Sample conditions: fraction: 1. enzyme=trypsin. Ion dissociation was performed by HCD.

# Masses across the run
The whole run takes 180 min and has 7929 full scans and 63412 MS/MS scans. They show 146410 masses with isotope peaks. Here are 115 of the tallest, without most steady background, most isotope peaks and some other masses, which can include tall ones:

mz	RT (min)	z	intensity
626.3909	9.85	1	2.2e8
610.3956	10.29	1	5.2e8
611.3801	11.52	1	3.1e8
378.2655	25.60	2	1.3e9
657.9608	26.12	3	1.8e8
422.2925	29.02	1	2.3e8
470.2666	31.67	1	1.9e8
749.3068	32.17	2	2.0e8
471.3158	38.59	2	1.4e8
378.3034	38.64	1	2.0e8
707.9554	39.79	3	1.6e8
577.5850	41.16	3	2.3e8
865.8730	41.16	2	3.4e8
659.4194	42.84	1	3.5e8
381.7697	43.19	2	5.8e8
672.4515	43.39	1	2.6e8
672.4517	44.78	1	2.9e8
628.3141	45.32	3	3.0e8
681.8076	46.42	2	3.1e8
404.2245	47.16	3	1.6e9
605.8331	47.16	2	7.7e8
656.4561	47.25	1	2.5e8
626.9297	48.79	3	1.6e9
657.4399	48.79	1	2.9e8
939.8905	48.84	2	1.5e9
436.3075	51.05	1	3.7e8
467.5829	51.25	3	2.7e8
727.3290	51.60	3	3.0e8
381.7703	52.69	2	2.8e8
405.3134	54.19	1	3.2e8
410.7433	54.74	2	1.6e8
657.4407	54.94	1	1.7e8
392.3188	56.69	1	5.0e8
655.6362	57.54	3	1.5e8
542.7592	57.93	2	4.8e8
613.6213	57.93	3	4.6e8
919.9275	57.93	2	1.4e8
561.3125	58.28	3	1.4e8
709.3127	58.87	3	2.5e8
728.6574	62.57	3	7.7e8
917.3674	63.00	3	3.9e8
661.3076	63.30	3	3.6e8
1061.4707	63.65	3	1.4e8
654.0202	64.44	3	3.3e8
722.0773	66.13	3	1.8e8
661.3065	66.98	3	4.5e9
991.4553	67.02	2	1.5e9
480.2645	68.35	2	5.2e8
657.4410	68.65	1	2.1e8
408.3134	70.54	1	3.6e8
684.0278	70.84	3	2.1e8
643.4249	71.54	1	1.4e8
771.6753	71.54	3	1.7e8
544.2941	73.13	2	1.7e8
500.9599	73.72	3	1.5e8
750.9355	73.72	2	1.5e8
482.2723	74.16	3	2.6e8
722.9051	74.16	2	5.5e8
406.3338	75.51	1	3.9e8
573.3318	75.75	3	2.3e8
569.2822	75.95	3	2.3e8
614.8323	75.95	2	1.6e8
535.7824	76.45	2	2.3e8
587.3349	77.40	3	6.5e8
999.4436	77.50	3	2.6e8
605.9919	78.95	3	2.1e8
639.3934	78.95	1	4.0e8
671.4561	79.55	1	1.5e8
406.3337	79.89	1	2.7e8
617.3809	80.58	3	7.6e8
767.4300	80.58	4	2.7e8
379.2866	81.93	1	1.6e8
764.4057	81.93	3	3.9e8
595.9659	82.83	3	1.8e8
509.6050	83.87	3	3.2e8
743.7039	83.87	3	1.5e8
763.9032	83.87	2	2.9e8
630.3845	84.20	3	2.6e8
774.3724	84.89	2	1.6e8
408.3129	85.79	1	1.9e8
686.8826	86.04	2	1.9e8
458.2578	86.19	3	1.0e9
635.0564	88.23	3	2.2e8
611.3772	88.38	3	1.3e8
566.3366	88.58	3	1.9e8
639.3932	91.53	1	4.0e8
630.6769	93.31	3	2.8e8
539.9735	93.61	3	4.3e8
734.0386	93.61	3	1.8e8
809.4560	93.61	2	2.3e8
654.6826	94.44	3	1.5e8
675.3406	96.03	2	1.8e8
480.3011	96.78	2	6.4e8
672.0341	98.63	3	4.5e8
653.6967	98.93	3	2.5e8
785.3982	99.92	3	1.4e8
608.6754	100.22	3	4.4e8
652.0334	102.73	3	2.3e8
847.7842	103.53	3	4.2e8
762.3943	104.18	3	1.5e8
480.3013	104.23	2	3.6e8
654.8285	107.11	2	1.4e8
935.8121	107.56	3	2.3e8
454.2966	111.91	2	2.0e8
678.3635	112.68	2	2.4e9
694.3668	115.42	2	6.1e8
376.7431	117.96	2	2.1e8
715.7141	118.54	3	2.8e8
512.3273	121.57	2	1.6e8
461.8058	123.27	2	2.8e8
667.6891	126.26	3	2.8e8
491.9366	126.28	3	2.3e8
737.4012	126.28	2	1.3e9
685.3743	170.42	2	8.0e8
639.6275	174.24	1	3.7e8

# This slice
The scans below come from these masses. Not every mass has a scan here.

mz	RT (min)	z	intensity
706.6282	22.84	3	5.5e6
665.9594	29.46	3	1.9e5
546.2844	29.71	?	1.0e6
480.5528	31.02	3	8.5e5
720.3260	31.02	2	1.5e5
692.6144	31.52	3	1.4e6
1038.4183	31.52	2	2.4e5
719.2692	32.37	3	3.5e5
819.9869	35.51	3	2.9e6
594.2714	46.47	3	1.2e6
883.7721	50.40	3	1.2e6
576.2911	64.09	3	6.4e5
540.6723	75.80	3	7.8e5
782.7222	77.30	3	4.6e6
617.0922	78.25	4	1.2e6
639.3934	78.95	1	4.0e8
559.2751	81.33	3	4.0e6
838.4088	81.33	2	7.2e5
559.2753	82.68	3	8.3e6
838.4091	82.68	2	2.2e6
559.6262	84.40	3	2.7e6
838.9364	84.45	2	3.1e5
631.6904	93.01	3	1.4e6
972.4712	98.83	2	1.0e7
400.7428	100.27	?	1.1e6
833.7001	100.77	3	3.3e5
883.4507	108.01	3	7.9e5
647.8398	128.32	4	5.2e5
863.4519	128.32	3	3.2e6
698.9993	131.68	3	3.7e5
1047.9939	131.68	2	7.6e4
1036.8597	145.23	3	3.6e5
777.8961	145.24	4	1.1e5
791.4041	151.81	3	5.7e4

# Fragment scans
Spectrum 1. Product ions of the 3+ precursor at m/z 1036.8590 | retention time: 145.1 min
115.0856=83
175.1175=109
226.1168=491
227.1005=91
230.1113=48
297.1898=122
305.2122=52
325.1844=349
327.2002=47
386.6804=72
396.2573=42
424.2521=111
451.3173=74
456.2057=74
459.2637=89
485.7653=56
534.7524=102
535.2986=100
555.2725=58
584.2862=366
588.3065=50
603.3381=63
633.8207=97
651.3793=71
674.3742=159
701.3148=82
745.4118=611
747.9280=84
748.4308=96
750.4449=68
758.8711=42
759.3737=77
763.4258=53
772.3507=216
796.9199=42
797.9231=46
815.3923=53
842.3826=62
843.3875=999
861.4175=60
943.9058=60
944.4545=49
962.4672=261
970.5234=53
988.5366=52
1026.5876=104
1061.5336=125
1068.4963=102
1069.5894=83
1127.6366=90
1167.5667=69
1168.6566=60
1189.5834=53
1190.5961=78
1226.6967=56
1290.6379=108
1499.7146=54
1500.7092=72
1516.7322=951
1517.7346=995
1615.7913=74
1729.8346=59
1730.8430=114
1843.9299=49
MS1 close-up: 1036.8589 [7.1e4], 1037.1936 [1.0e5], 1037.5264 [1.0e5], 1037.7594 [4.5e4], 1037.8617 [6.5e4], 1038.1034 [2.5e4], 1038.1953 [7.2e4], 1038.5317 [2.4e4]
Marked peaks:
y1: 175.1175
internal PQ: 226.1168
internal PE: 227.1005
internal TQ: 230.1113
intact tag: 305.2122
internal PQV: 325.1844
internal QVV: 327.2002
internal PQVV: 424.2521
internal PETQ: 456.2057
y4: 459.2637
internal PETQV: 555.2725
y5: 588.3065
b3-H3PO4: 603.3381
internal PQVVLN: 651.3793
b4-H3PO4: 674.3742
b3: 701.3148
b5-H3PO4: 745.4118
y13++: 758.8711
y13++ iso1: 759.3737
b4: 772.3507
a5: 815.3923
b5: 843.3875
y7: 861.4175
y8-H2O: 944.4545
y8: 962.4672
b7-H3PO4: 970.5234
y9: 1061.5336
b7: 1068.4963
b8-H3PO4: 1069.5894
b8: 1167.5667
b9-H3PO4: 1168.6566
y10: 1189.5834
y11: 1290.6379
y13-NH3: 1499.7146
y13-NH3 iso1: 1500.7092
y13: 1516.7322
y13 iso1: 1517.7346
y14: 1615.7913
y15: 1729.8346
y15 iso1: 1730.8430
Top hit: (+304.21)-ST(+79.97)QAAPQVVLNVPETQVTC(+57.02)LENGLR
Estimated confidence: 60%
Also possible: (+304.21)-S(+79.97)TQAAPQVVLNVPETQVTC(+57.02)LENGLR 35%
Same sequence; the site is what is uncertain.

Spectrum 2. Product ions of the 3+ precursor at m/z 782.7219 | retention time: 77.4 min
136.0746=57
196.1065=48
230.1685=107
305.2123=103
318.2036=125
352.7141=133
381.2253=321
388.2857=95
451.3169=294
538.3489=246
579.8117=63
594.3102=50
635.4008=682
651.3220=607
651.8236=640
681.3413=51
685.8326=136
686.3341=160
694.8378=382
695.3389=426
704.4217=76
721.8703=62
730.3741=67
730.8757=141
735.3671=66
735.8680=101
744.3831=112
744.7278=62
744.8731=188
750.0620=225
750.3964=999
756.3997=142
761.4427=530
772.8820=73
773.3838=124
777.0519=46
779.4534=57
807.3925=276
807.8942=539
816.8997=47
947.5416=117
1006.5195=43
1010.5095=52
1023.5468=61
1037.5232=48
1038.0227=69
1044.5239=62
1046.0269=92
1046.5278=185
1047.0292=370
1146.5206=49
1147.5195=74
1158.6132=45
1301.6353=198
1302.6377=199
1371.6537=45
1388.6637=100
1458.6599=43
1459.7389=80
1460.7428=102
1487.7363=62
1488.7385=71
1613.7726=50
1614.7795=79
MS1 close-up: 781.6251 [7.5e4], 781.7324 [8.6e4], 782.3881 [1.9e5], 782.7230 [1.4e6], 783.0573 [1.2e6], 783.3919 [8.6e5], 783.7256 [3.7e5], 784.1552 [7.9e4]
Marked peaks:
Y immonium: 136.0746
intact tag: 305.2123
y3++: 318.2036
y4-H3PO4++: 352.7141
y5-H3PO4++: 381.2253
y1: 451.3169
y2: 538.3489
y3: 635.4008
b9++: 651.3220
b9++ iso1: 651.8236
b10-H2O++: 685.8326
b10-H2O++ iso1: 686.3341
b10++: 694.8378
b10++ iso1: 695.3389
y4-H3PO4: 704.4217
b11-H2O++: 735.3671
b11-H2O++ iso1: 735.8680
p-H3PO4+++: 750.0620
y5-H3PO4: 761.4427
b12++: 772.8820
b12++ iso1: 773.3838
p-NH3+++: 777.0519
b13-H3PO4++: 807.3925
y7-H3PO4: 947.5416
b7-NH3: 1006.5195
b7: 1023.5468
b9: 1301.6353
b9 iso1: 1302.6377
b10-NH3: 1371.6537
b10: 1388.6637
a11: 1459.7389
a11 iso1: 1460.7428
b11: 1487.7363
b11 iso1: 1488.7385
b13-H3PO4: 1613.7726
b13-H3PO4 iso1: 1614.7795
Top hit: (+304.21)-RAETFGGYDSVGS(+79.97)PSK(+304.21)
Estimated confidence: 90%

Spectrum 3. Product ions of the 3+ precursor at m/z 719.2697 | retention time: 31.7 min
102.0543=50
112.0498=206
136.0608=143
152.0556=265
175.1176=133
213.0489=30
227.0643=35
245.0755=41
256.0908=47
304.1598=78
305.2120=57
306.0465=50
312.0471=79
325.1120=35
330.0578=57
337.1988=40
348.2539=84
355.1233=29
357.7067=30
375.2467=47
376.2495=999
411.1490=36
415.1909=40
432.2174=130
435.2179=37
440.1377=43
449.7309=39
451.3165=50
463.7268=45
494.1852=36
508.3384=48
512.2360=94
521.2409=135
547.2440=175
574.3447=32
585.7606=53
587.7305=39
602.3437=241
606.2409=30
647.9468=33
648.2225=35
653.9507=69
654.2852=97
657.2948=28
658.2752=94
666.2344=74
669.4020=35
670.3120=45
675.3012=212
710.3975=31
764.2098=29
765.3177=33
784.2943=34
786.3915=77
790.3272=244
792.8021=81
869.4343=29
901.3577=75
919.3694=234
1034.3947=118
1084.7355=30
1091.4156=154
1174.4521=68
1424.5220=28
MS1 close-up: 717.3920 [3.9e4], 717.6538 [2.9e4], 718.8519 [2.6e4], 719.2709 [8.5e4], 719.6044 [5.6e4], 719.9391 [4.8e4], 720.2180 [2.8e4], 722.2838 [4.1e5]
Marked peaks:
E immonium: 102.0543
y1: 175.1176
internal DE-H2O: 227.0643
internal DE: 245.0755
y2: 304.1598
intact tag: 305.2120
a1: 348.2539
b1: 376.2495
y3-NH3: 415.1909
y3: 432.2174
y4: 547.2440
a3: 574.3447
y10-H3PO4++: 587.7305
b3: 602.3437
y5-H2O: 657.2948
y5-NH3: 658.2752
y5: 675.3012
b5-H3PO4: 786.3915
y6: 790.3272
y7-H2O: 901.3577
y7: 919.3694
y8: 1034.3947
y9: 1091.4156
y10-H3PO4: 1174.4521
Top hit: (+304.21)-APES(+79.97)DT(+79.97)GDEDQDQER
Estimated confidence: 98%

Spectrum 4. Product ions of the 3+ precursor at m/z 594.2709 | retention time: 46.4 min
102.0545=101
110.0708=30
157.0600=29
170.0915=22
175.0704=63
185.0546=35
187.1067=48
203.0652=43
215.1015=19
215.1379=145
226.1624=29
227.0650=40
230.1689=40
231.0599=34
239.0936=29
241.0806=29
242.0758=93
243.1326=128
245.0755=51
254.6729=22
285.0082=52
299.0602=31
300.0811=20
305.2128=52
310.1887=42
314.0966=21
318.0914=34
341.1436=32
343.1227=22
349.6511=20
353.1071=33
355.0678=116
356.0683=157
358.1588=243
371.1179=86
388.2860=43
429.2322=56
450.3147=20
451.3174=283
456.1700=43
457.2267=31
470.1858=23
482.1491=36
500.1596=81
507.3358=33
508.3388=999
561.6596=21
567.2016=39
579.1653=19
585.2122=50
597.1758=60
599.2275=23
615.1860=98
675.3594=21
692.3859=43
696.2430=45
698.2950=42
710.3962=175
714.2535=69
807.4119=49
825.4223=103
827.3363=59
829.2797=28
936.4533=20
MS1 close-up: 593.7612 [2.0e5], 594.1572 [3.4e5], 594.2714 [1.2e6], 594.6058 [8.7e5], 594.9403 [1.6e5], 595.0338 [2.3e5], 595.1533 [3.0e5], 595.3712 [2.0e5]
Marked peaks: no ion series assigned
Top hit: no peptide assigned

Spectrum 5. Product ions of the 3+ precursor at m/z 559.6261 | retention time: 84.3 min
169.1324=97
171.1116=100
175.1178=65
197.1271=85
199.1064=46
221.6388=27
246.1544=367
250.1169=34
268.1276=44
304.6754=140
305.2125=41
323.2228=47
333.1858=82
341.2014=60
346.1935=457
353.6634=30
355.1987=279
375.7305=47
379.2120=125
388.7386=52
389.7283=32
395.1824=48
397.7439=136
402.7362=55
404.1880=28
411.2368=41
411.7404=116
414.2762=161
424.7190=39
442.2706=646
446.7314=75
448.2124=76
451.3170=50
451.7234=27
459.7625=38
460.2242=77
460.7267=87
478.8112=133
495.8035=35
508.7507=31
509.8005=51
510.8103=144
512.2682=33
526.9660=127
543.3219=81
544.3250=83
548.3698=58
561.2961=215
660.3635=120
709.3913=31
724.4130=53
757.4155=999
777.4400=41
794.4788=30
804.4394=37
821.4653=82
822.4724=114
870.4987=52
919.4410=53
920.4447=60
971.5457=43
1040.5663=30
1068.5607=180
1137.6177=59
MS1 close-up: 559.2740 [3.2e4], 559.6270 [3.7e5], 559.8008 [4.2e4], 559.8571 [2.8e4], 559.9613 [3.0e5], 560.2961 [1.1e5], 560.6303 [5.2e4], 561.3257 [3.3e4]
Marked peaks:
internal PV-CO: 169.1324
y1: 175.1178
internal PV: 197.1271
b1++: 221.6388
y2: 246.1544
b3-H3PO4++: 304.6754
intact tag: 305.2125
b3++: 353.6634
b4-H3PO4++: 355.1987
y7++: 379.2120
b4-H2O++: 395.1824
b4++: 404.1880
b5-H3PO4++: 411.7404
a1: 414.2762
b1: 442.2706
y4: 448.2124
b5-H2O++: 451.7234
b5++: 460.7267
b7-H3PO4++: 509.8005
internal PVISD: 512.2682
p-H3PO4+++: 526.9660
y5: 561.2961
y6: 660.3635
b4-H3PO4: 709.3913
y7: 757.4155
b5-H3PO4: 822.4724
y8: 870.4987
b5: 920.4447
y9: 971.5457
y10-H3PO4: 1040.5663
y11-H3PO4: 1137.6177
Top hit: (+304.21)-HPS(+79.97)TLPVISDAR
Estimated confidence: 99%

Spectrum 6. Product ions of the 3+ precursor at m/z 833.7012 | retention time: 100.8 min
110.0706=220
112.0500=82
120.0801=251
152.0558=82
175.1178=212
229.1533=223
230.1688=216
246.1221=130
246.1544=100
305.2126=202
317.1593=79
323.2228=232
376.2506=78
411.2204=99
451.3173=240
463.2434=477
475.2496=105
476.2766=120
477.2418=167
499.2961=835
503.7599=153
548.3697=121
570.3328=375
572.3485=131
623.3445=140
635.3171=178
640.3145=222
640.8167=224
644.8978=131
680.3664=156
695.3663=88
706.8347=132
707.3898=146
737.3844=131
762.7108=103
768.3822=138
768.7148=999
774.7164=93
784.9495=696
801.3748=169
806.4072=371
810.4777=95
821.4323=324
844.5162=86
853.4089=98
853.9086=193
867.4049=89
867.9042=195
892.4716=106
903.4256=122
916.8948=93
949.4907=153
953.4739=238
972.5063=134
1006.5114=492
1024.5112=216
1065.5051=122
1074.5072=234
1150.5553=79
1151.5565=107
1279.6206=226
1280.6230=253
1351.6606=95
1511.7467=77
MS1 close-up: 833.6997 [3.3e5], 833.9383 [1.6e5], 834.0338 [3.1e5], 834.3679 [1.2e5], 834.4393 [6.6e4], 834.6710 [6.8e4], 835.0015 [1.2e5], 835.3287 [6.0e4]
Marked peaks:
H immonium: 110.0706
F immonium: 120.0801
y1: 175.1178
y2: 246.1544
intact tag: 305.2126
y9++: 411.2204
y11++: 475.2496
b2: 476.2766
y5: 499.2961
y12++: 503.7599
y6: 570.3328
b3: 623.3445
y15-H3PO4++: 640.3145
y15-H3PO4++ iso1: 640.8167
b4: 680.3664
y7: 707.3898
b5: 737.3844
b6-H3PO4: 806.4072
y9: 821.4323
y10: 892.4716
y11: 949.4907
b7-H3PO4: 953.4739
y12: 1006.5114
b8-H3PO4: 1024.5112
y15-H3PO4: 1279.6206
y15-H3PO4 iso1: 1280.6230
Top hit: (+304.21)-GNFGGS(+79.97)FAGS(+79.97)FGGAGGHAPGVAR
Estimated confidence: 99%

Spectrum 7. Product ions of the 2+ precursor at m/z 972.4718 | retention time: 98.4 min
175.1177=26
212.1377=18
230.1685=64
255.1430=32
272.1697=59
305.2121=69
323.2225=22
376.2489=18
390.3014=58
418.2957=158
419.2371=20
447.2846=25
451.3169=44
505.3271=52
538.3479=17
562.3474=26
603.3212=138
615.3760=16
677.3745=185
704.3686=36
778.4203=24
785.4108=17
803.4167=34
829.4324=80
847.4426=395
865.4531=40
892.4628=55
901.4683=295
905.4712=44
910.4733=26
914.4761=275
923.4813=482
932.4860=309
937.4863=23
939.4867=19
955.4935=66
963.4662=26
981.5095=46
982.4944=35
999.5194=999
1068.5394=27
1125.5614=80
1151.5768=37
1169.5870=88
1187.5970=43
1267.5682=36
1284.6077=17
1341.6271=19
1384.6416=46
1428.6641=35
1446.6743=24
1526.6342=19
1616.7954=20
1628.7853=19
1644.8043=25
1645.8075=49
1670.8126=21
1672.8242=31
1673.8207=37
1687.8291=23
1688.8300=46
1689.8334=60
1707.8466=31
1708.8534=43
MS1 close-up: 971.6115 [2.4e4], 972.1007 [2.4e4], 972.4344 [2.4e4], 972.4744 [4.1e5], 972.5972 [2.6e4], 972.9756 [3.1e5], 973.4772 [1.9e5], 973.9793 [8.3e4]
Marked peaks:
y1: 175.1177
y2-NH3: 255.1430
y2: 272.1697
intact tag: 305.2121
a1: 390.3014
b1: 418.2957
y3: 419.2371
b2: 505.3271
b3: 562.3474
y5: 603.3212
b4: 677.3745
y6: 704.3686
b5: 778.4203
b6-H3PO4: 847.4426
p-H3PO4++: 923.4813
p-H2O++: 963.4662
y9-H2O: 981.5095
y9-NH3: 982.4944
y9: 999.5194
y10-H3PO4: 1068.5394
y11-H3PO4: 1169.5870
y11: 1267.5682
y12-H3PO4: 1284.6077
b10: 1341.6271
y14-H3PO4: 1428.6641
y14: 1526.6342
Top hit: (+304.21)-LSGDTS(+79.97)PPTTPSFPR
Estimated confidence: 98%

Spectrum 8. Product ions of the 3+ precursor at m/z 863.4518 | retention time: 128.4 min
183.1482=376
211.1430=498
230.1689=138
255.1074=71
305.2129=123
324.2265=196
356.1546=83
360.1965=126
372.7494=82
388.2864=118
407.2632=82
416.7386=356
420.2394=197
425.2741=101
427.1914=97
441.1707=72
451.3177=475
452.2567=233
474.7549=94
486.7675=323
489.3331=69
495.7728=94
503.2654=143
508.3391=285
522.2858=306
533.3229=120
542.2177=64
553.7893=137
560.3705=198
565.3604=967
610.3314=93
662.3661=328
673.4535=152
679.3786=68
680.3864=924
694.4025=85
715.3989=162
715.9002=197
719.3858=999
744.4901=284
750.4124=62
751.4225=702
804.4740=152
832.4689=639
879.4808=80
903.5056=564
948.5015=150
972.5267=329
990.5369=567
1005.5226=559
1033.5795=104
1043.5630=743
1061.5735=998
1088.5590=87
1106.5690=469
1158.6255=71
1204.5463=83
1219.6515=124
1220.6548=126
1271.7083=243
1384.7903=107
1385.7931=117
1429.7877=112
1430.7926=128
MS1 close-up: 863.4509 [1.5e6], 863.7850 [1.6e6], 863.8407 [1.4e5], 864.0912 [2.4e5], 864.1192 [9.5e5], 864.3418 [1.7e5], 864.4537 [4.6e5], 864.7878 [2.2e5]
Marked peaks:
internal PI-CO: 183.1482
internal PI: 211.1430
intact tag: 305.2129
internal PII: 324.2265
b1: 420.2394
internal PIIT: 425.2741
y1: 451.3177
y7-H3PO4++: 474.7549
y8-H3PO4++: 503.2654
y2: 508.3391
b2: 533.3229
y9-H3PO4++: 553.7893
y3: 565.3604
y10-H3PO4++: 610.3314
b3: 662.3661
y4: 680.3864
y12-H3PO4++: 715.3989
y12-H3PO4++ iso1: 715.9002
b4: 719.3858
y5: 751.4225
a5: 804.4740
b5: 832.4689
y6: 879.4808
b6: 903.5056
y7-H3PO4: 948.5015
b7-H2O: 972.5267
b7: 990.5369
y8-H3PO4: 1005.5226
a8: 1033.5795
b8-H2O: 1043.5630
b8: 1061.5735
y9-H3PO4: 1106.5690
b9: 1158.6255
y9: 1204.5463
y10-H3PO4: 1219.6515
y10-H3PO4 iso1: 1220.6548
b10: 1271.7083
b11: 1384.7903
b11 iso1: 1385.7931
y12-H3PO4: 1429.7877
y12-H3PO4 iso1: 1430.7926
Top hit: (+304.21)-DLEGLASAPIITGS(+79.97)QADGGK(+304.21)
Estimated confidence: 99%

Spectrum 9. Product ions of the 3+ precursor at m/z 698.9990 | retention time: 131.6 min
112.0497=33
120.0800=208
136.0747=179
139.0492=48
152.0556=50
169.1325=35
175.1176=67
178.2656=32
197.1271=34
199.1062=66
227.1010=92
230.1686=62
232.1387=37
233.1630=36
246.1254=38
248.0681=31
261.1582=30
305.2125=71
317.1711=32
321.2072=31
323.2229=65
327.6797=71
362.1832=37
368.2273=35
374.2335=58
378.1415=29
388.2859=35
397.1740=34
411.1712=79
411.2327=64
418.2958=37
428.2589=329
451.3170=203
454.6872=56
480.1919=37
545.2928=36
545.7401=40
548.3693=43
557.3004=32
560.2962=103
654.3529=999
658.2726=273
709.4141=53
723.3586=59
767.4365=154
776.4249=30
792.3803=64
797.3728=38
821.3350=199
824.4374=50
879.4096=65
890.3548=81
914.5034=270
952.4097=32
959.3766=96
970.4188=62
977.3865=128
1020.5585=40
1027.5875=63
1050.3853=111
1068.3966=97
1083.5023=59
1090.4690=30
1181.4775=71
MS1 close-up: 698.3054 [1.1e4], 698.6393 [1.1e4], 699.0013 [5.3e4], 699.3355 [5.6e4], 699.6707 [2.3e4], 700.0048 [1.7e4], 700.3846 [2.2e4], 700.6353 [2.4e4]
Marked peaks:
F immonium: 120.0800
Y immonium: 136.0747
internal PV-CO: 169.1325
y1: 175.1176
internal PV: 197.1271
internal PE-CO: 199.1062
internal PE: 227.1010
y2: 232.1387
internal IF-CO: 233.1630
internal SC(+57.02): 248.0681
internal IF: 261.1582
intact tag: 305.2125
y6++: 327.6797
y4-NH3: 411.2327
y4: 428.2589
y5: 557.3004
b3-H3PO4: 560.2962
y6: 654.3529
b3: 658.2726
b4-H3PO4: 723.3586
y7: 767.4365
b4: 821.3350
b5-H2O: 890.3548
y8: 914.5034
b6-H3PO4: 970.4188
y9: 1027.5875
b6-H2O: 1050.3853
b6: 1068.3966
b7-H3PO4: 1083.5023
b7: 1181.4775
Top hit: (+304.21)-S(+79.97)GEYSC(+57.02)IFLPEPVGR
Estimated confidence: 99%

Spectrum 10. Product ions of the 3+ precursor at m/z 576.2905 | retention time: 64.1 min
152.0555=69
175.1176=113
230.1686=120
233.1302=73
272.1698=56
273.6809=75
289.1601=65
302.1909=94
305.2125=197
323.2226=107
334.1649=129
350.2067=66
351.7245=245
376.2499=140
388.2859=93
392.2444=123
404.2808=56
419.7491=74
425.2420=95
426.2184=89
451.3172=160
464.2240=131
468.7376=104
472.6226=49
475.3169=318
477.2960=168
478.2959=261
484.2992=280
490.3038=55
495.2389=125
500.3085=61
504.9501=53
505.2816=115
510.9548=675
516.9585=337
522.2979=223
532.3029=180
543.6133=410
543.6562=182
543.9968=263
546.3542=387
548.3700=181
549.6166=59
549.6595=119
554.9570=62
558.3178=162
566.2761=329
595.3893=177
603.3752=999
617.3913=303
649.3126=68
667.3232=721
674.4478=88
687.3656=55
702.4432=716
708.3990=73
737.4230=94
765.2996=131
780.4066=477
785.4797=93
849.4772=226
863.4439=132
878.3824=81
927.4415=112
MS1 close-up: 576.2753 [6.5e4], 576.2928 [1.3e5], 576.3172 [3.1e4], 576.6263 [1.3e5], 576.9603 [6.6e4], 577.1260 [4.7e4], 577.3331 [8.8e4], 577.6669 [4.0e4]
Marked peaks:
y1: 175.1176
y2: 289.1601
intact tag: 305.2125
y6-H3PO4++: 334.1649
b1: 376.2499
y3: 426.2184
y8-H3PO4++: 464.2240
b2: 475.3169
y4-H3PO4: 495.2389
b3: 546.3542
p-CH4SO+++: 554.9570
y5-H3PO4: 566.2761
b4: 603.3752
y6-H3PO4: 667.3232
a5: 674.4478
b5: 702.4432
y6: 765.2996
y7-H3PO4: 780.4066
b6-CH4SO: 785.4797
b6: 849.4772
y7: 878.3824
y8-H3PO4: 927.4415
Top hit: (+304.21)-AVAGVM(+15.99)ITAS(+79.97)HNR
Estimated confidence: 98%

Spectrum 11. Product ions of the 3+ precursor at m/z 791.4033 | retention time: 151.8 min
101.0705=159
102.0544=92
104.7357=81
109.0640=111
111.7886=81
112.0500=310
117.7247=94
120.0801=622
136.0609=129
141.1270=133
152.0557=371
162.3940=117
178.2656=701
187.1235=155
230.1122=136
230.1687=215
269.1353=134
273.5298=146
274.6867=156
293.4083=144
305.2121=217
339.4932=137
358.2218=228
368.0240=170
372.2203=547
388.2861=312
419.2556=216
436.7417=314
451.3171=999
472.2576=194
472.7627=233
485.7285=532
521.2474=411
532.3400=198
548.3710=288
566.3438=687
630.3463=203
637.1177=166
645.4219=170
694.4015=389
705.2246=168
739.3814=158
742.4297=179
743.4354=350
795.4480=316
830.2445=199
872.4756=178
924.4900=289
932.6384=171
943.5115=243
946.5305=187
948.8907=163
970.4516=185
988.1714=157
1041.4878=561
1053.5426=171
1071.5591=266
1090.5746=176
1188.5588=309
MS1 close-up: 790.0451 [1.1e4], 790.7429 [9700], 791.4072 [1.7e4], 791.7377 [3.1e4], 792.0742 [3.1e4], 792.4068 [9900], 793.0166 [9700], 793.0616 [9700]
Marked peaks:
Q immonium: 101.0705
E immonium: 102.0544
F immonium: 120.0801
intact tag: 305.2121
y1: 451.3171
y2: 566.3438
b4-H3PO4: 630.3463
y3: 694.4015
b5-H3PO4: 743.4354
y4: 795.4480
b6-H3PO4: 872.4756
y5: 924.4900
b7-H3PO4: 943.5115
b6: 970.4516
b7: 1041.4878
y6-H2O: 1053.5426
y6: 1071.5591
b8-H3PO4: 1090.5746
b8: 1188.5588
Top hit: (+304.21)-AANS(+79.97)LEAFIFETQDK(+304.21)
Estimated confidence: 98%

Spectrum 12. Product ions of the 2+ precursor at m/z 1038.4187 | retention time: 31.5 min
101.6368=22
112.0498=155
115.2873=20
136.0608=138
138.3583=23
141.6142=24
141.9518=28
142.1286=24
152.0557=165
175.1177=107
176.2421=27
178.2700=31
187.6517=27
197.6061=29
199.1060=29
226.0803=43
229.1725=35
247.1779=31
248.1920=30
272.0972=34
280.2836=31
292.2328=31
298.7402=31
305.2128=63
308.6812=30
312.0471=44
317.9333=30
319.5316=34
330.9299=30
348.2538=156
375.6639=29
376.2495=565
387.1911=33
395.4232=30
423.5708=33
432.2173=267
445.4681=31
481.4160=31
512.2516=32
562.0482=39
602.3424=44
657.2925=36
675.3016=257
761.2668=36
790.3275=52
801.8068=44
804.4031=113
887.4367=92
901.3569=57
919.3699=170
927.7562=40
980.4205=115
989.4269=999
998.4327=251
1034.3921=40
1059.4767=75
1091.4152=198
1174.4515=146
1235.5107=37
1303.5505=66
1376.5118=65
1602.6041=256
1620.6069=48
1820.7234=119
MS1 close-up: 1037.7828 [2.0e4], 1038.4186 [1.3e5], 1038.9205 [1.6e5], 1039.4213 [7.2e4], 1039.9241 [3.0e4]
Compared with scan 3, this peptide measures about 79.96 Da lighter. The peaks in common include that scan's b3, y1, y3, y5, y6, y7, y8 and y9.
Marked peaks:
y1: 175.1177
intact tag: 305.2128
a1: 348.2538
b1: 376.2495
y3: 432.2173
b3: 602.3424
y5-H2O: 657.2925
y5: 675.3016
y6: 790.3275
y14-H3PO4++: 801.8068
b5: 804.4031
b6-H3PO4: 887.4367
y7-H2O: 901.3569
y7: 919.3699
p-H3PO4++: 989.4269
y8: 1034.3921
b8-H3PO4: 1059.4767
y9: 1091.4152
y10-H3PO4: 1174.4515
b10-H3PO4: 1303.5505
y12-H3PO4: 1376.5118
y14-H3PO4: 1602.6041
Top hit: (+304.21)-APESDT(+79.97)GDEDQDQER
Estimated confidence: 99%

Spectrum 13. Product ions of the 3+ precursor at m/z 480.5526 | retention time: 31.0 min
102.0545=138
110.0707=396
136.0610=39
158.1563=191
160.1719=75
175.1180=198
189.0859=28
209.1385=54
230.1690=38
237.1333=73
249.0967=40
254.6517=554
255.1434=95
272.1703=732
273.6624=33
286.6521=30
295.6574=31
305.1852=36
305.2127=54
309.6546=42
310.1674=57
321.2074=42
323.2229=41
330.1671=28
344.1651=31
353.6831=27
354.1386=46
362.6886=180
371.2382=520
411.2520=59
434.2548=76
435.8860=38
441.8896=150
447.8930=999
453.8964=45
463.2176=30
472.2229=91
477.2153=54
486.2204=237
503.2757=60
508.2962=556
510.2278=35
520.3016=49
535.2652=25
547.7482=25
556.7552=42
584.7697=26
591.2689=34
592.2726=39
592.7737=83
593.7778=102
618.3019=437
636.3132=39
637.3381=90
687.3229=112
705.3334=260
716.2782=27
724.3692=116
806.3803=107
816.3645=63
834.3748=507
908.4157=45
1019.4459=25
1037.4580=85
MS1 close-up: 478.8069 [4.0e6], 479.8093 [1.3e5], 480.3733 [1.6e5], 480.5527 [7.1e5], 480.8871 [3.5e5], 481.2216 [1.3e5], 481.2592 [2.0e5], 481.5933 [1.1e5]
Marked peaks:
E immonium: 102.0545
H immonium: 110.0707
y1: 175.1180
internal HV-CO: 209.1385
internal HV: 237.1333
y4++: 254.6517
y2-NH3: 255.1434
y2: 272.1703
intact tag: 305.2127
y5-H2O++: 310.1674
y6-H2O++: 353.6831
internal SEH: 354.1386
y6++: 362.6886
y3: 371.2382
b1: 434.2548
p-H3PO4+++: 447.8930
b6-H3PO4++: 486.2204
b2-H3PO4: 503.2757
y4: 508.2962
b3-H3PO4: 618.3019
y5: 637.3381
b4-H3PO4: 705.3334
b3: 716.2782
y6: 724.3692
b5-H3PO4: 834.3748
y8-H3PO4: 908.4157
Top hit: (+304.21)-ES(+79.97)DSEHVPR
Estimated confidence: 99%

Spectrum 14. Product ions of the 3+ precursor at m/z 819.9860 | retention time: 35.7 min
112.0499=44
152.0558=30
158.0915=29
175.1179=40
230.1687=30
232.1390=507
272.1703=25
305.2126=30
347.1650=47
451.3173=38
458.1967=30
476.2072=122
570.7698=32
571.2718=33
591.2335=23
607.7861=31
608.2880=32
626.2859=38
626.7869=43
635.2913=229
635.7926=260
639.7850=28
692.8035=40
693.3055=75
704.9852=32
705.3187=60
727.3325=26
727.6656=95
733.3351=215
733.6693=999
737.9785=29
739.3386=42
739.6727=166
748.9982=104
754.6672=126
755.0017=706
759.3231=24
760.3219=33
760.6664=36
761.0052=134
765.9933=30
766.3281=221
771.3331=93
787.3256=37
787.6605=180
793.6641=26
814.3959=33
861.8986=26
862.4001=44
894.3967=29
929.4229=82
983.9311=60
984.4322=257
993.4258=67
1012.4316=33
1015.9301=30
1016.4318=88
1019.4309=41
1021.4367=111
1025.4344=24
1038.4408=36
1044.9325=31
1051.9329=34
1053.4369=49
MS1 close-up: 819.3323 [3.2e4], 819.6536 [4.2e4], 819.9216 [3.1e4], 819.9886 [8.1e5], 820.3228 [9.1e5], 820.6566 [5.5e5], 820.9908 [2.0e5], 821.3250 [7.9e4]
Marked peaks:
y1-NH3: 158.0915
y1: 175.1179
y2: 232.1390
intact tag: 305.2126
y3: 347.1650
y4-H2O: 458.1967
y4: 476.2072
y10-H3PO4++: 570.7698
y10-H3PO4++ iso1: 571.2718
y5: 591.2335
y11-H3PO4++: 635.2913
y11-H3PO4++ iso1: 635.7926
b8-H3PO4++: 639.7850
y12-H3PO4++: 692.8035
y7-H3PO4: 759.3231
p-H3PO4+++: 787.3256
y9-H3PO4: 984.4322
b6-H3PO4: 993.4258
Top hit: (+304.21)-M(+15.99)QNS(+79.97)DDERPQVS(+79.97)DEDGR
Estimated confidence: 90%

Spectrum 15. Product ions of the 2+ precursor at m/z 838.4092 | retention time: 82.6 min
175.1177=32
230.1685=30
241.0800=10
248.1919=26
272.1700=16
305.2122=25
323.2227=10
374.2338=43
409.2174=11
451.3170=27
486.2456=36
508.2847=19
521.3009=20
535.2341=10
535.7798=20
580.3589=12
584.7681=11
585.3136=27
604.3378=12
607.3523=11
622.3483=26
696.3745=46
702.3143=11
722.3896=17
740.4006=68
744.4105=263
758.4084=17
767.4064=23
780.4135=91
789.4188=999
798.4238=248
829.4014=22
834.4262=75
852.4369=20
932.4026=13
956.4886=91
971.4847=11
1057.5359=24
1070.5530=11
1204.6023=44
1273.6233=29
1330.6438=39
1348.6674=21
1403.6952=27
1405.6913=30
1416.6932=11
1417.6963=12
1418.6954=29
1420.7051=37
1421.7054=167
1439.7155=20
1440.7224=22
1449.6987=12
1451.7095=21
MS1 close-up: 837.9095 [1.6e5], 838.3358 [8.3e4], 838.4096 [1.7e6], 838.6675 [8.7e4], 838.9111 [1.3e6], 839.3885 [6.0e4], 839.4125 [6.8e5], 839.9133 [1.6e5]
Marked peaks:
y1: 175.1177
intact tag: 305.2122
y3: 409.2174
b6-H3PO4++: 486.2456
y4: 508.2847
b2-H3PO4: 521.3009
b6++: 535.2341
b7-H3PO4++: 535.7798
b7++: 584.7681
b8-H3PO4++: 585.3136
y5: 607.3523
b3-H3PO4: 622.3483
b3-H2O: 702.3143
y6: 744.4105
p-H3PO4++: 789.4188
p-H2O++: 829.4014
b5-H3PO4: 834.4262
b5: 932.4026
y8: 956.4886
b6-H3PO4: 971.4847
y9: 1057.5359
b7-H3PO4: 1070.5530
y10: 1204.6023
Top hit: (+304.21)-S(+79.97)FTPDHVVYAR
Estimated confidence: 99%

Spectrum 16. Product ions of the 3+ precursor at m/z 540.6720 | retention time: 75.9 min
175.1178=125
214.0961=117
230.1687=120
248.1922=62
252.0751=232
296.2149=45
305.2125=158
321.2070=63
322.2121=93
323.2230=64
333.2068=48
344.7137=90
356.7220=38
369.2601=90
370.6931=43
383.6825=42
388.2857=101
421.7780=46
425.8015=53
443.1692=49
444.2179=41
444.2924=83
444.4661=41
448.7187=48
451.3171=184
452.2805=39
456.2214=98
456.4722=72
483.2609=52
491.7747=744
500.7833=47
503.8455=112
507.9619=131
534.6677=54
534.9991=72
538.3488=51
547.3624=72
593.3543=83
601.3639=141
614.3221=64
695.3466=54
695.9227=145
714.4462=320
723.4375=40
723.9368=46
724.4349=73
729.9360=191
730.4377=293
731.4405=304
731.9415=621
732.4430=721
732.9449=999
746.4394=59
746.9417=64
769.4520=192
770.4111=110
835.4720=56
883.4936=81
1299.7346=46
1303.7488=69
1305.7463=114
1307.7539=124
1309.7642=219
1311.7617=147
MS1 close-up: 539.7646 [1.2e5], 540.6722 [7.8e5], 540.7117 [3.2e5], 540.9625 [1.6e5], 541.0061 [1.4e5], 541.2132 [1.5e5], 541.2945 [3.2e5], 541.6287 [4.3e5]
Marked peaks:
y1: 175.1178
intact tag: 305.2125
b1++: 369.2601
b2++: 425.8015
b4++: 503.8455
p-H2O+++: 534.6677
p-NH3+++: 534.9991
b5++: 547.3624
y6: 614.3221
b9-H2O++: 714.4462
y8: 770.4111
y9: 883.4936
Top hit: (+304.21)-K(+304.21)LGVSVSPS(-18.01)R
Estimated confidence: 15%
Also possible: (+304.21)-K(+304.21)LGVSVS(-18.01)PSR 15%
Same sequence; the site is what is uncertain.

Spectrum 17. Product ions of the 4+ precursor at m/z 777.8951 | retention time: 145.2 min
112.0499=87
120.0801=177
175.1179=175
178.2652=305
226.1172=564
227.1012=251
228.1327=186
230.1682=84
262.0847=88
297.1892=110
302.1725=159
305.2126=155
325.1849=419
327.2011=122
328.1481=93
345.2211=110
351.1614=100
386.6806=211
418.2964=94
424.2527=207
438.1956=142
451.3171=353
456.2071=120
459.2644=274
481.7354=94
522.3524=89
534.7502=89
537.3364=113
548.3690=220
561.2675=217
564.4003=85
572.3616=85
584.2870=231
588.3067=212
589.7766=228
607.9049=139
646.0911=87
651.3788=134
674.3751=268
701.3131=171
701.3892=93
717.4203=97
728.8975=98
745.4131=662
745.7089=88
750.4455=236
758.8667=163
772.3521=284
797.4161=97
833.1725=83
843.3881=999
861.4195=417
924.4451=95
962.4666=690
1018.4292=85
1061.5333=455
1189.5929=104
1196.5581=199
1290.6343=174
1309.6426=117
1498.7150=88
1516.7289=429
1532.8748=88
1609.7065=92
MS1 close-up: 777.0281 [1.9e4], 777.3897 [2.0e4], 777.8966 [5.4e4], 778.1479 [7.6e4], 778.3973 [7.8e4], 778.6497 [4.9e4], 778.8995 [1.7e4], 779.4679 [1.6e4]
Marked peaks:
y1: 175.1179
internal PQ: 226.1172
internal PE: 227.1012
internal QV: 228.1327
internal TC(+57.02): 262.0847
intact tag: 305.2126
internal PQV: 325.1849
internal QVV: 327.2011
internal PET: 328.1481
y3: 345.2211
internal PQVV: 424.2527
internal PETQ: 456.2071
y4: 459.2644
y8++: 481.7354
internal PQVVL: 537.3364
y5: 588.3067
internal PQVVLN: 651.3788
b4-H3PO4: 674.3751
b3: 701.3131
y6: 701.3892
b5-H3PO4: 745.4131
y13++: 758.8667
b4: 772.3521
b5: 843.3881
y7: 861.4195
y8: 962.4666
y9: 1061.5333
y10: 1189.5929
y11: 1290.6343
y13-H2O: 1498.7150
y13: 1516.7289
Top hit: (+304.21)-ST(+79.97)QAAPQVVLNVPETQVTC(+57.02)LENGLR
Estimated confidence: 55%
Also possible: (+304.21)-S(+79.97)TQAAPQVVLNVPETQVTC(+57.02)LENGLR 45%
Same sequence; the site is what is uncertain.

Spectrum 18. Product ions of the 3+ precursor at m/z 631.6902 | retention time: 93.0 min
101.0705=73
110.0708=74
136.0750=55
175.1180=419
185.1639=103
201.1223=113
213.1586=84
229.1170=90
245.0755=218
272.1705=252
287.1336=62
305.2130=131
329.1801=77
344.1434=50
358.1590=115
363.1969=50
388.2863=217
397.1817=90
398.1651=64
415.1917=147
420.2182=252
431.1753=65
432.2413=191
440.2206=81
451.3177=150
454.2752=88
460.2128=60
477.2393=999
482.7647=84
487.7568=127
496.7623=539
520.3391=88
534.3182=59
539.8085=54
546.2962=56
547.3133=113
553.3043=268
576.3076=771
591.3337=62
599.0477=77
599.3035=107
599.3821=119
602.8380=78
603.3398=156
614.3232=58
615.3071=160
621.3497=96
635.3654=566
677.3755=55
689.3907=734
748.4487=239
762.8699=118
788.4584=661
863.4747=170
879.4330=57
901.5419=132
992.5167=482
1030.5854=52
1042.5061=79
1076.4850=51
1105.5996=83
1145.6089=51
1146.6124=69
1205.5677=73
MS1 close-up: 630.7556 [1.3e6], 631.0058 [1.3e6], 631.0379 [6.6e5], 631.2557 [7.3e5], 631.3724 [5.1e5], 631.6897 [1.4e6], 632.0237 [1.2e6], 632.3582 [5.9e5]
Marked peaks:
y1: 175.1180
internal IV-CO: 185.1639
internal DI-CO: 201.1223
internal IV: 213.1586
internal DI: 229.1170
internal DE: 245.0755
intact tag: 305.2130
internal DID: 344.1434
internal IDE: 358.1590
y3: 363.1969
y4: 420.2182
internal SDID: 431.1753
b5++: 432.2413
y5-NH3: 460.2128
y5: 477.2393
b6-H2O++: 487.7568
b6++: 496.7623
b2: 520.3391
b7++: 553.3043
y6: 576.3076
b8++: 602.8380
b3: 635.3654
y7: 689.3907
b4: 748.4487
y8: 788.4584
b5: 863.4747
y9: 901.5419
b6: 992.5167
y10: 1030.5854
b7: 1105.5996
y11: 1145.6089
y11 iso1: 1146.6124
Top hit: K(+304.21)SDIDEIVLVGGSTR
Estimated confidence: 95%

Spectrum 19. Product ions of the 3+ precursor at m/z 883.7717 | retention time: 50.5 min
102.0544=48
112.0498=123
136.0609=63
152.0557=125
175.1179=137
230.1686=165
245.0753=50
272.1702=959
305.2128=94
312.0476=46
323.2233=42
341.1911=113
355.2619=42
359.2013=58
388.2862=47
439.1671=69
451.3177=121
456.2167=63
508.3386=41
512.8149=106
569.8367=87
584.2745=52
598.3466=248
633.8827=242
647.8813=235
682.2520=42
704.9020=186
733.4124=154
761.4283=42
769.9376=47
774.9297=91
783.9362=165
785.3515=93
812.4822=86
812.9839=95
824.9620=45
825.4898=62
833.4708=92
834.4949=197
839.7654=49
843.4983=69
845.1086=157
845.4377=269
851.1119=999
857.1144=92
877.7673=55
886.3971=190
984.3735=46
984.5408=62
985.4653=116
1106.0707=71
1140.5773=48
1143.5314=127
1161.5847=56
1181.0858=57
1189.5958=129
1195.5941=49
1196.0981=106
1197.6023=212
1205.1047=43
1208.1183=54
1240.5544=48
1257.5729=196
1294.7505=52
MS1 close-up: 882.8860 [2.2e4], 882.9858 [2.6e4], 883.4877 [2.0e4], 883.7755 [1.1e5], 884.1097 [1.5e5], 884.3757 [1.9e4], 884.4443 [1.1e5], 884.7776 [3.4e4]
Marked peaks:
E immonium: 102.0544
y1: 175.1179
y2: 272.1702
intact tag: 305.2128
y3-H3PO4: 341.1911
y3: 439.1671
y4-H3PO4: 456.2167
b4++: 512.8149
b5++: 569.8367
y6-H3PO4: 584.2745
b6++: 598.3466
b7++: 647.8813
y6: 682.2520
b8++: 704.9020
b9++: 733.4124
b10-H2O++: 774.9297
b10++: 783.9362
y8-H3PO4: 785.3515
b11-NH3++: 824.9620
b11++: 833.4708
p-H3PO4+++: 851.1119
p-H2O+++: 877.7673
y9-H3PO4: 886.3971
y9: 984.3735
y10-H3PO4: 985.4653
b17++: 1106.0707
b18-H3PO4++: 1140.5773
y12-H3PO4: 1143.5314
y13-H3PO4: 1257.5729
b7: 1294.7505
Top hit: (+304.21)-K(+304.21)GTENGVNGTVTSNGADS(+79.97)PR
Estimated confidence: 99%

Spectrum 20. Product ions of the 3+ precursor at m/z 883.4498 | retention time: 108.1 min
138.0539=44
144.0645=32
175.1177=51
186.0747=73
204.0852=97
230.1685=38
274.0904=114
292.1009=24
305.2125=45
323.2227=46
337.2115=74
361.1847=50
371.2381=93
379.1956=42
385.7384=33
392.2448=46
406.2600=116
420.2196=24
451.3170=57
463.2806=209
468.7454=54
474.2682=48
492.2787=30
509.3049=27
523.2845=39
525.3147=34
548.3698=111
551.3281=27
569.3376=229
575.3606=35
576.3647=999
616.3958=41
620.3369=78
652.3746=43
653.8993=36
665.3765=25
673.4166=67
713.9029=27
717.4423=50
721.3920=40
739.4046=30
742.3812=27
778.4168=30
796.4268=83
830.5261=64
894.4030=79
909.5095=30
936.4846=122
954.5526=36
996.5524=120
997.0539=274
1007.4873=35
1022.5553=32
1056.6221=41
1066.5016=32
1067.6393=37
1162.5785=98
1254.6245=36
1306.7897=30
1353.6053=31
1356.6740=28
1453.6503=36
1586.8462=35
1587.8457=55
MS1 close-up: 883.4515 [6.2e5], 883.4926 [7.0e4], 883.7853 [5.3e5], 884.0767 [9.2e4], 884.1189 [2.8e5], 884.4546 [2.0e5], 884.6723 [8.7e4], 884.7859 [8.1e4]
Marked peaks:
y1: 175.1177
intact tag: 305.2125
y3: 371.2381
internal PPPS: 379.1956
b1: 392.2448
b2: 463.2806
internal PPPSL: 492.2787
internal PPSLQ: 523.2845
a3: 548.3698
y5-H2O: 551.3281
y5: 569.3376
b3: 576.3647
internal PPPSLQ: 620.3369
y6-H3PO4: 652.3746
b4: 673.4166
y7-H3PO4: 739.4046
y8-H3PO4: 796.4268
y8: 894.4030
y9-H3PO4: 909.5095
b7: 954.5526
y9: 1007.4873
b8: 1067.6393
y12-H3PO4: 1254.6245
y13: 1453.6503
Top hit: (+304.21)-SALPPPSLQTSEELGST(+79.97)PTPVR
Estimated confidence: 95%

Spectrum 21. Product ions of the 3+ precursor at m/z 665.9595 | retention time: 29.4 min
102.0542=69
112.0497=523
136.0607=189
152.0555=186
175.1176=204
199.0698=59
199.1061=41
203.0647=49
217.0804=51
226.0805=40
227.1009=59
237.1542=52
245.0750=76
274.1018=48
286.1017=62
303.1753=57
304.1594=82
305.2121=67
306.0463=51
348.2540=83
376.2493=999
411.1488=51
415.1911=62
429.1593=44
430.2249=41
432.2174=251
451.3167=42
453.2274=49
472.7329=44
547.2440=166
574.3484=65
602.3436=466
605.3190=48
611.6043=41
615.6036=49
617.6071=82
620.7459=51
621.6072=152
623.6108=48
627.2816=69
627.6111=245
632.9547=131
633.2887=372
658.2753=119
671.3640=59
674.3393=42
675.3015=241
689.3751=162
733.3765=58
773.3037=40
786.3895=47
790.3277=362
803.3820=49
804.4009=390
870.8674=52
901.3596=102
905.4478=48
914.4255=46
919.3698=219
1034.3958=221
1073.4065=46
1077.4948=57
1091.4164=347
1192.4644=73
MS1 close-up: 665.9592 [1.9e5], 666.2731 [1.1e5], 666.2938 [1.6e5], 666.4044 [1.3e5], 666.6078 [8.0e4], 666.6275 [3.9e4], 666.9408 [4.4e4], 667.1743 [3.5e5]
Compared with scan 12, the neutral mass is about 79.97 Da lighter. Shared peaks include that scan's b5, y1, y3, y5, y6, y7, y8 and y9.
Marked peaks:
E immonium: 102.0542
y1: 175.1176
internal ES-H2O: 199.0698
internal PE-CO: 199.1061
internal SD: 203.0647
internal ES: 217.0804
internal PE: 227.1009
internal DE: 245.0750
internal DTG: 274.1018
y2: 304.1594
intact tag: 305.2121
a1: 348.2540
b1: 376.2493
y3-NH3: 415.1911
internal PESD: 429.1593
y3: 432.2174
y4: 547.2440
a3: 574.3484
b3: 602.3436
y5-NH3: 658.2753
b4-H2O: 671.3640
y5: 675.3015
b4: 689.3751
y6-NH3: 773.3037
b5-H2O: 786.3895
y6: 790.3277
b5: 804.4009
y7-H2O: 901.3596
b6: 905.4478
y7: 919.3698
y8: 1034.3958
y9-H2O: 1073.4065
b8: 1077.4948
y9: 1091.4164
y10: 1192.4644
Top hit: (+304.21)-APESDTGDEDQDQER
Estimated confidence: 99%

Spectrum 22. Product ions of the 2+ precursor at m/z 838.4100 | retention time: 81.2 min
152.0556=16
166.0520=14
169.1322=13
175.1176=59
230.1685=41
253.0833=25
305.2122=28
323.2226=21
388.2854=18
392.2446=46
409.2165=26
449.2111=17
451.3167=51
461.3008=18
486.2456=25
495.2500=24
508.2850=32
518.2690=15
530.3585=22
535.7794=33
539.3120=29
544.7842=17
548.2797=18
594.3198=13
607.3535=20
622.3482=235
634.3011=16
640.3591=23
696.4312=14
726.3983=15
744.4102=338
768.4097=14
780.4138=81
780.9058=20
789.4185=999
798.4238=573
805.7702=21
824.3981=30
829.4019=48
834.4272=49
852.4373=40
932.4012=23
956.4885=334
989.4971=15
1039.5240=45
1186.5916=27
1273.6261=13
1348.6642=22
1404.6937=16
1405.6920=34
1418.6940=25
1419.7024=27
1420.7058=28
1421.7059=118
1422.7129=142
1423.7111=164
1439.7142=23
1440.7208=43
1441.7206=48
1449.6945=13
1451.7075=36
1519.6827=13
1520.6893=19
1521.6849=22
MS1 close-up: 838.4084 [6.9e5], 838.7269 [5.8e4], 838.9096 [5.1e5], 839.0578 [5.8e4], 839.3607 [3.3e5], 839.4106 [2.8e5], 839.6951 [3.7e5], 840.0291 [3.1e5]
The same precursor as scan 15. A modification may sit on another residue here, which would move the fragments between the two sites. Shared peaks include that scan's b5, y1, y3, y4, y5, y6 and y8.
Marked peaks:
y1: 175.1176
intact tag: 305.2122
b1: 392.2446
y3: 409.2165
internal PDHV: 449.2111
b6-H3PO4++: 486.2456
y4: 508.2850
b7-H3PO4++: 535.7794
b2: 539.3120
internal PDHVV: 548.2797
y5: 607.3535
b3-H3PO4: 622.3482
b8++: 634.3011
y6: 744.4102
p-H3PO4++: 789.4185
p-H2O++: 829.4019
b5-H3PO4: 834.4272
b5: 932.4012
y8: 956.4885
y9-H3PO4: 1039.5240
y10-H3PO4: 1186.5916
Top hit: (+304.21)-SFT(+79.97)PDHVVYAR
Estimated confidence: 99%

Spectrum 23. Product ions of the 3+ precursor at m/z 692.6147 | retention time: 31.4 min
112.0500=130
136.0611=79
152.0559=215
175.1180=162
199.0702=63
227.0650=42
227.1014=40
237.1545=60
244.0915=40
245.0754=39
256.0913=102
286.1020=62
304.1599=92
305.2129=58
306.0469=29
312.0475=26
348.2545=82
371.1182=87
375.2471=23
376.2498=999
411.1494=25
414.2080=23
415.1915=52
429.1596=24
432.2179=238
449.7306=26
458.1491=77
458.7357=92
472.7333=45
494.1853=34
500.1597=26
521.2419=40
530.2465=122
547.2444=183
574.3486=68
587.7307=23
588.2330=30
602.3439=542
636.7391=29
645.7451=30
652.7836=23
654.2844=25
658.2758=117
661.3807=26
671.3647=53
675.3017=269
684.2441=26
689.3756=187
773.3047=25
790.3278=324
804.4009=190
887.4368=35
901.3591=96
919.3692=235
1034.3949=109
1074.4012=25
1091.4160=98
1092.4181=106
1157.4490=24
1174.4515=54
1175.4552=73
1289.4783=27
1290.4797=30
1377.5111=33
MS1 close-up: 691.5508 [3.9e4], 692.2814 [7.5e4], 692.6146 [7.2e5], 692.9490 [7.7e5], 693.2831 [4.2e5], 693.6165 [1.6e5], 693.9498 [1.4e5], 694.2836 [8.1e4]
Same neutral mass as scan 12, in a different charge state and at about the same time. The peaks in common include that scan's b5, y1, y3, y5, y6, y7, y8 and y9.
Marked peaks:
y1: 175.1180
internal DE-H2O: 227.0650
internal PE: 227.1014
internal DQ: 244.0915
internal DE: 245.0754
y2: 304.1599
intact tag: 305.2129
a1: 348.2545
b1: 376.2498
y3-H2O: 414.2080
y3-NH3: 415.1915
internal PESD: 429.1596
y3: 432.2179
y4: 547.2444
a3: 574.3486
y10-H3PO4++: 587.7307
y10-H3PO4++ iso1: 588.2330
b3: 602.3439
y5-NH3: 658.2758
a4: 661.3807
b4-H2O: 671.3647
y5: 675.3017
b4: 689.3756
y6-NH3: 773.3047
y6: 790.3278
b5: 804.4009
b6-H3PO4: 887.4368
y7-H2O: 901.3591
y7: 919.3692
y8: 1034.3949
y9: 1091.4160
y9 iso1: 1092.4181
y10-H3PO4: 1174.4515
y10-H3PO4 iso1: 1175.4552
y11-H3PO4: 1289.4783
y11-H3PO4 iso1: 1290.4797
Top hit: (+304.21)-APESDT(+79.97)GDEDQDQER
Estimated confidence: 99%

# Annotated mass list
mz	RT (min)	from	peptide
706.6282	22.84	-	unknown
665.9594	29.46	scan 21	(+304.21)-APESDTGDEDQDQER
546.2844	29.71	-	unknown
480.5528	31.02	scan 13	(+304.21)-ES(+79.97)DSEHVPR
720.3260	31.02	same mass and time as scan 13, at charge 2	(+304.21)-ES(+79.97)DSEHVPR
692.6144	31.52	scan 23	(+304.21)-APESDT(+79.97)GDEDQDQER
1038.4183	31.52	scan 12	(+304.21)-APESDT(+79.97)GDEDQDQER
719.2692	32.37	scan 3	(+304.21)-APES(+79.97)DT(+79.97)GDEDQDQER
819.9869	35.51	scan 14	(+304.21)-M(+15.99)QNS(+79.97)DDERPQVS(+79.97)DEDGR
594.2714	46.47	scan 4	unknown
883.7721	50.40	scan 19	(+304.21)-K(+304.21)GTENGVNGTVTSNGADS(+79.97)PR
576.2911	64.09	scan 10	(+304.21)-AVAGVM(+15.99)ITAS(+79.97)HNR
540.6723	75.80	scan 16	(+304.21)-K(+304.21)LGVSVSPS(-18.01)R (only a guess)
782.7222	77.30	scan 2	(+304.21)-RAETFGGYDSVGS(+79.97)PSK(+304.21)
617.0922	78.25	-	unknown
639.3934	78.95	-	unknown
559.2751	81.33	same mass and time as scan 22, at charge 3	(+304.21)-SFT(+79.97)PDHVVYAR
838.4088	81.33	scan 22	(+304.21)-SFT(+79.97)PDHVVYAR
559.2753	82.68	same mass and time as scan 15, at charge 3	(+304.21)-S(+79.97)FTPDHVVYAR
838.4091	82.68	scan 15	(+304.21)-S(+79.97)FTPDHVVYAR
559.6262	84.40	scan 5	(+304.21)-HPS(+79.97)TLPVISDAR
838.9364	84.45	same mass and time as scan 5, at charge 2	(+304.21)-HPS(+79.97)TLPVISDAR
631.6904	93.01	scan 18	K(+304.21)SDIDEIVLVGGSTR
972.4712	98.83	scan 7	(+304.21)-LSGDTS(+79.97)PPTTPSFPR
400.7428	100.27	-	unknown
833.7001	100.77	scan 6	(+304.21)-GNFGGS(+79.97)FAGS(+79.97)FGGAGGHAPGVAR
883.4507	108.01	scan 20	(+304.21)-SALPPPSLQTSEELGST(+79.97)PTPVR
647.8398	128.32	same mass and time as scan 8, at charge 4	(+304.21)-DLEGLASAPIITGS(+79.97)QADGGK(+304.21)
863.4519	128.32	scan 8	(+304.21)-DLEGLASAPIITGS(+79.97)QADGGK(+304.21)
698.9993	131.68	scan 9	(+304.21)-S(+79.97)GEYSC(+57.02)IFLPEPVGR
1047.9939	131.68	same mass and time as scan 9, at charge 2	(+304.21)-S(+79.97)GEYSC(+57.02)IFLPEPVGR
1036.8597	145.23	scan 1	(+304.21)-ST(+79.97)QAAPQVVLNVPETQVTC(+57.02)LENGLR (site uncertain)
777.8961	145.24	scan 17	(+304.21)-ST(+79.97)QAAPQVVLNVPETQVTC(+57.02)LENGLR (site uncertain)
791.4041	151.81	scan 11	(+304.21)-AANS(+79.97)LEAFIFETQDK(+304.21)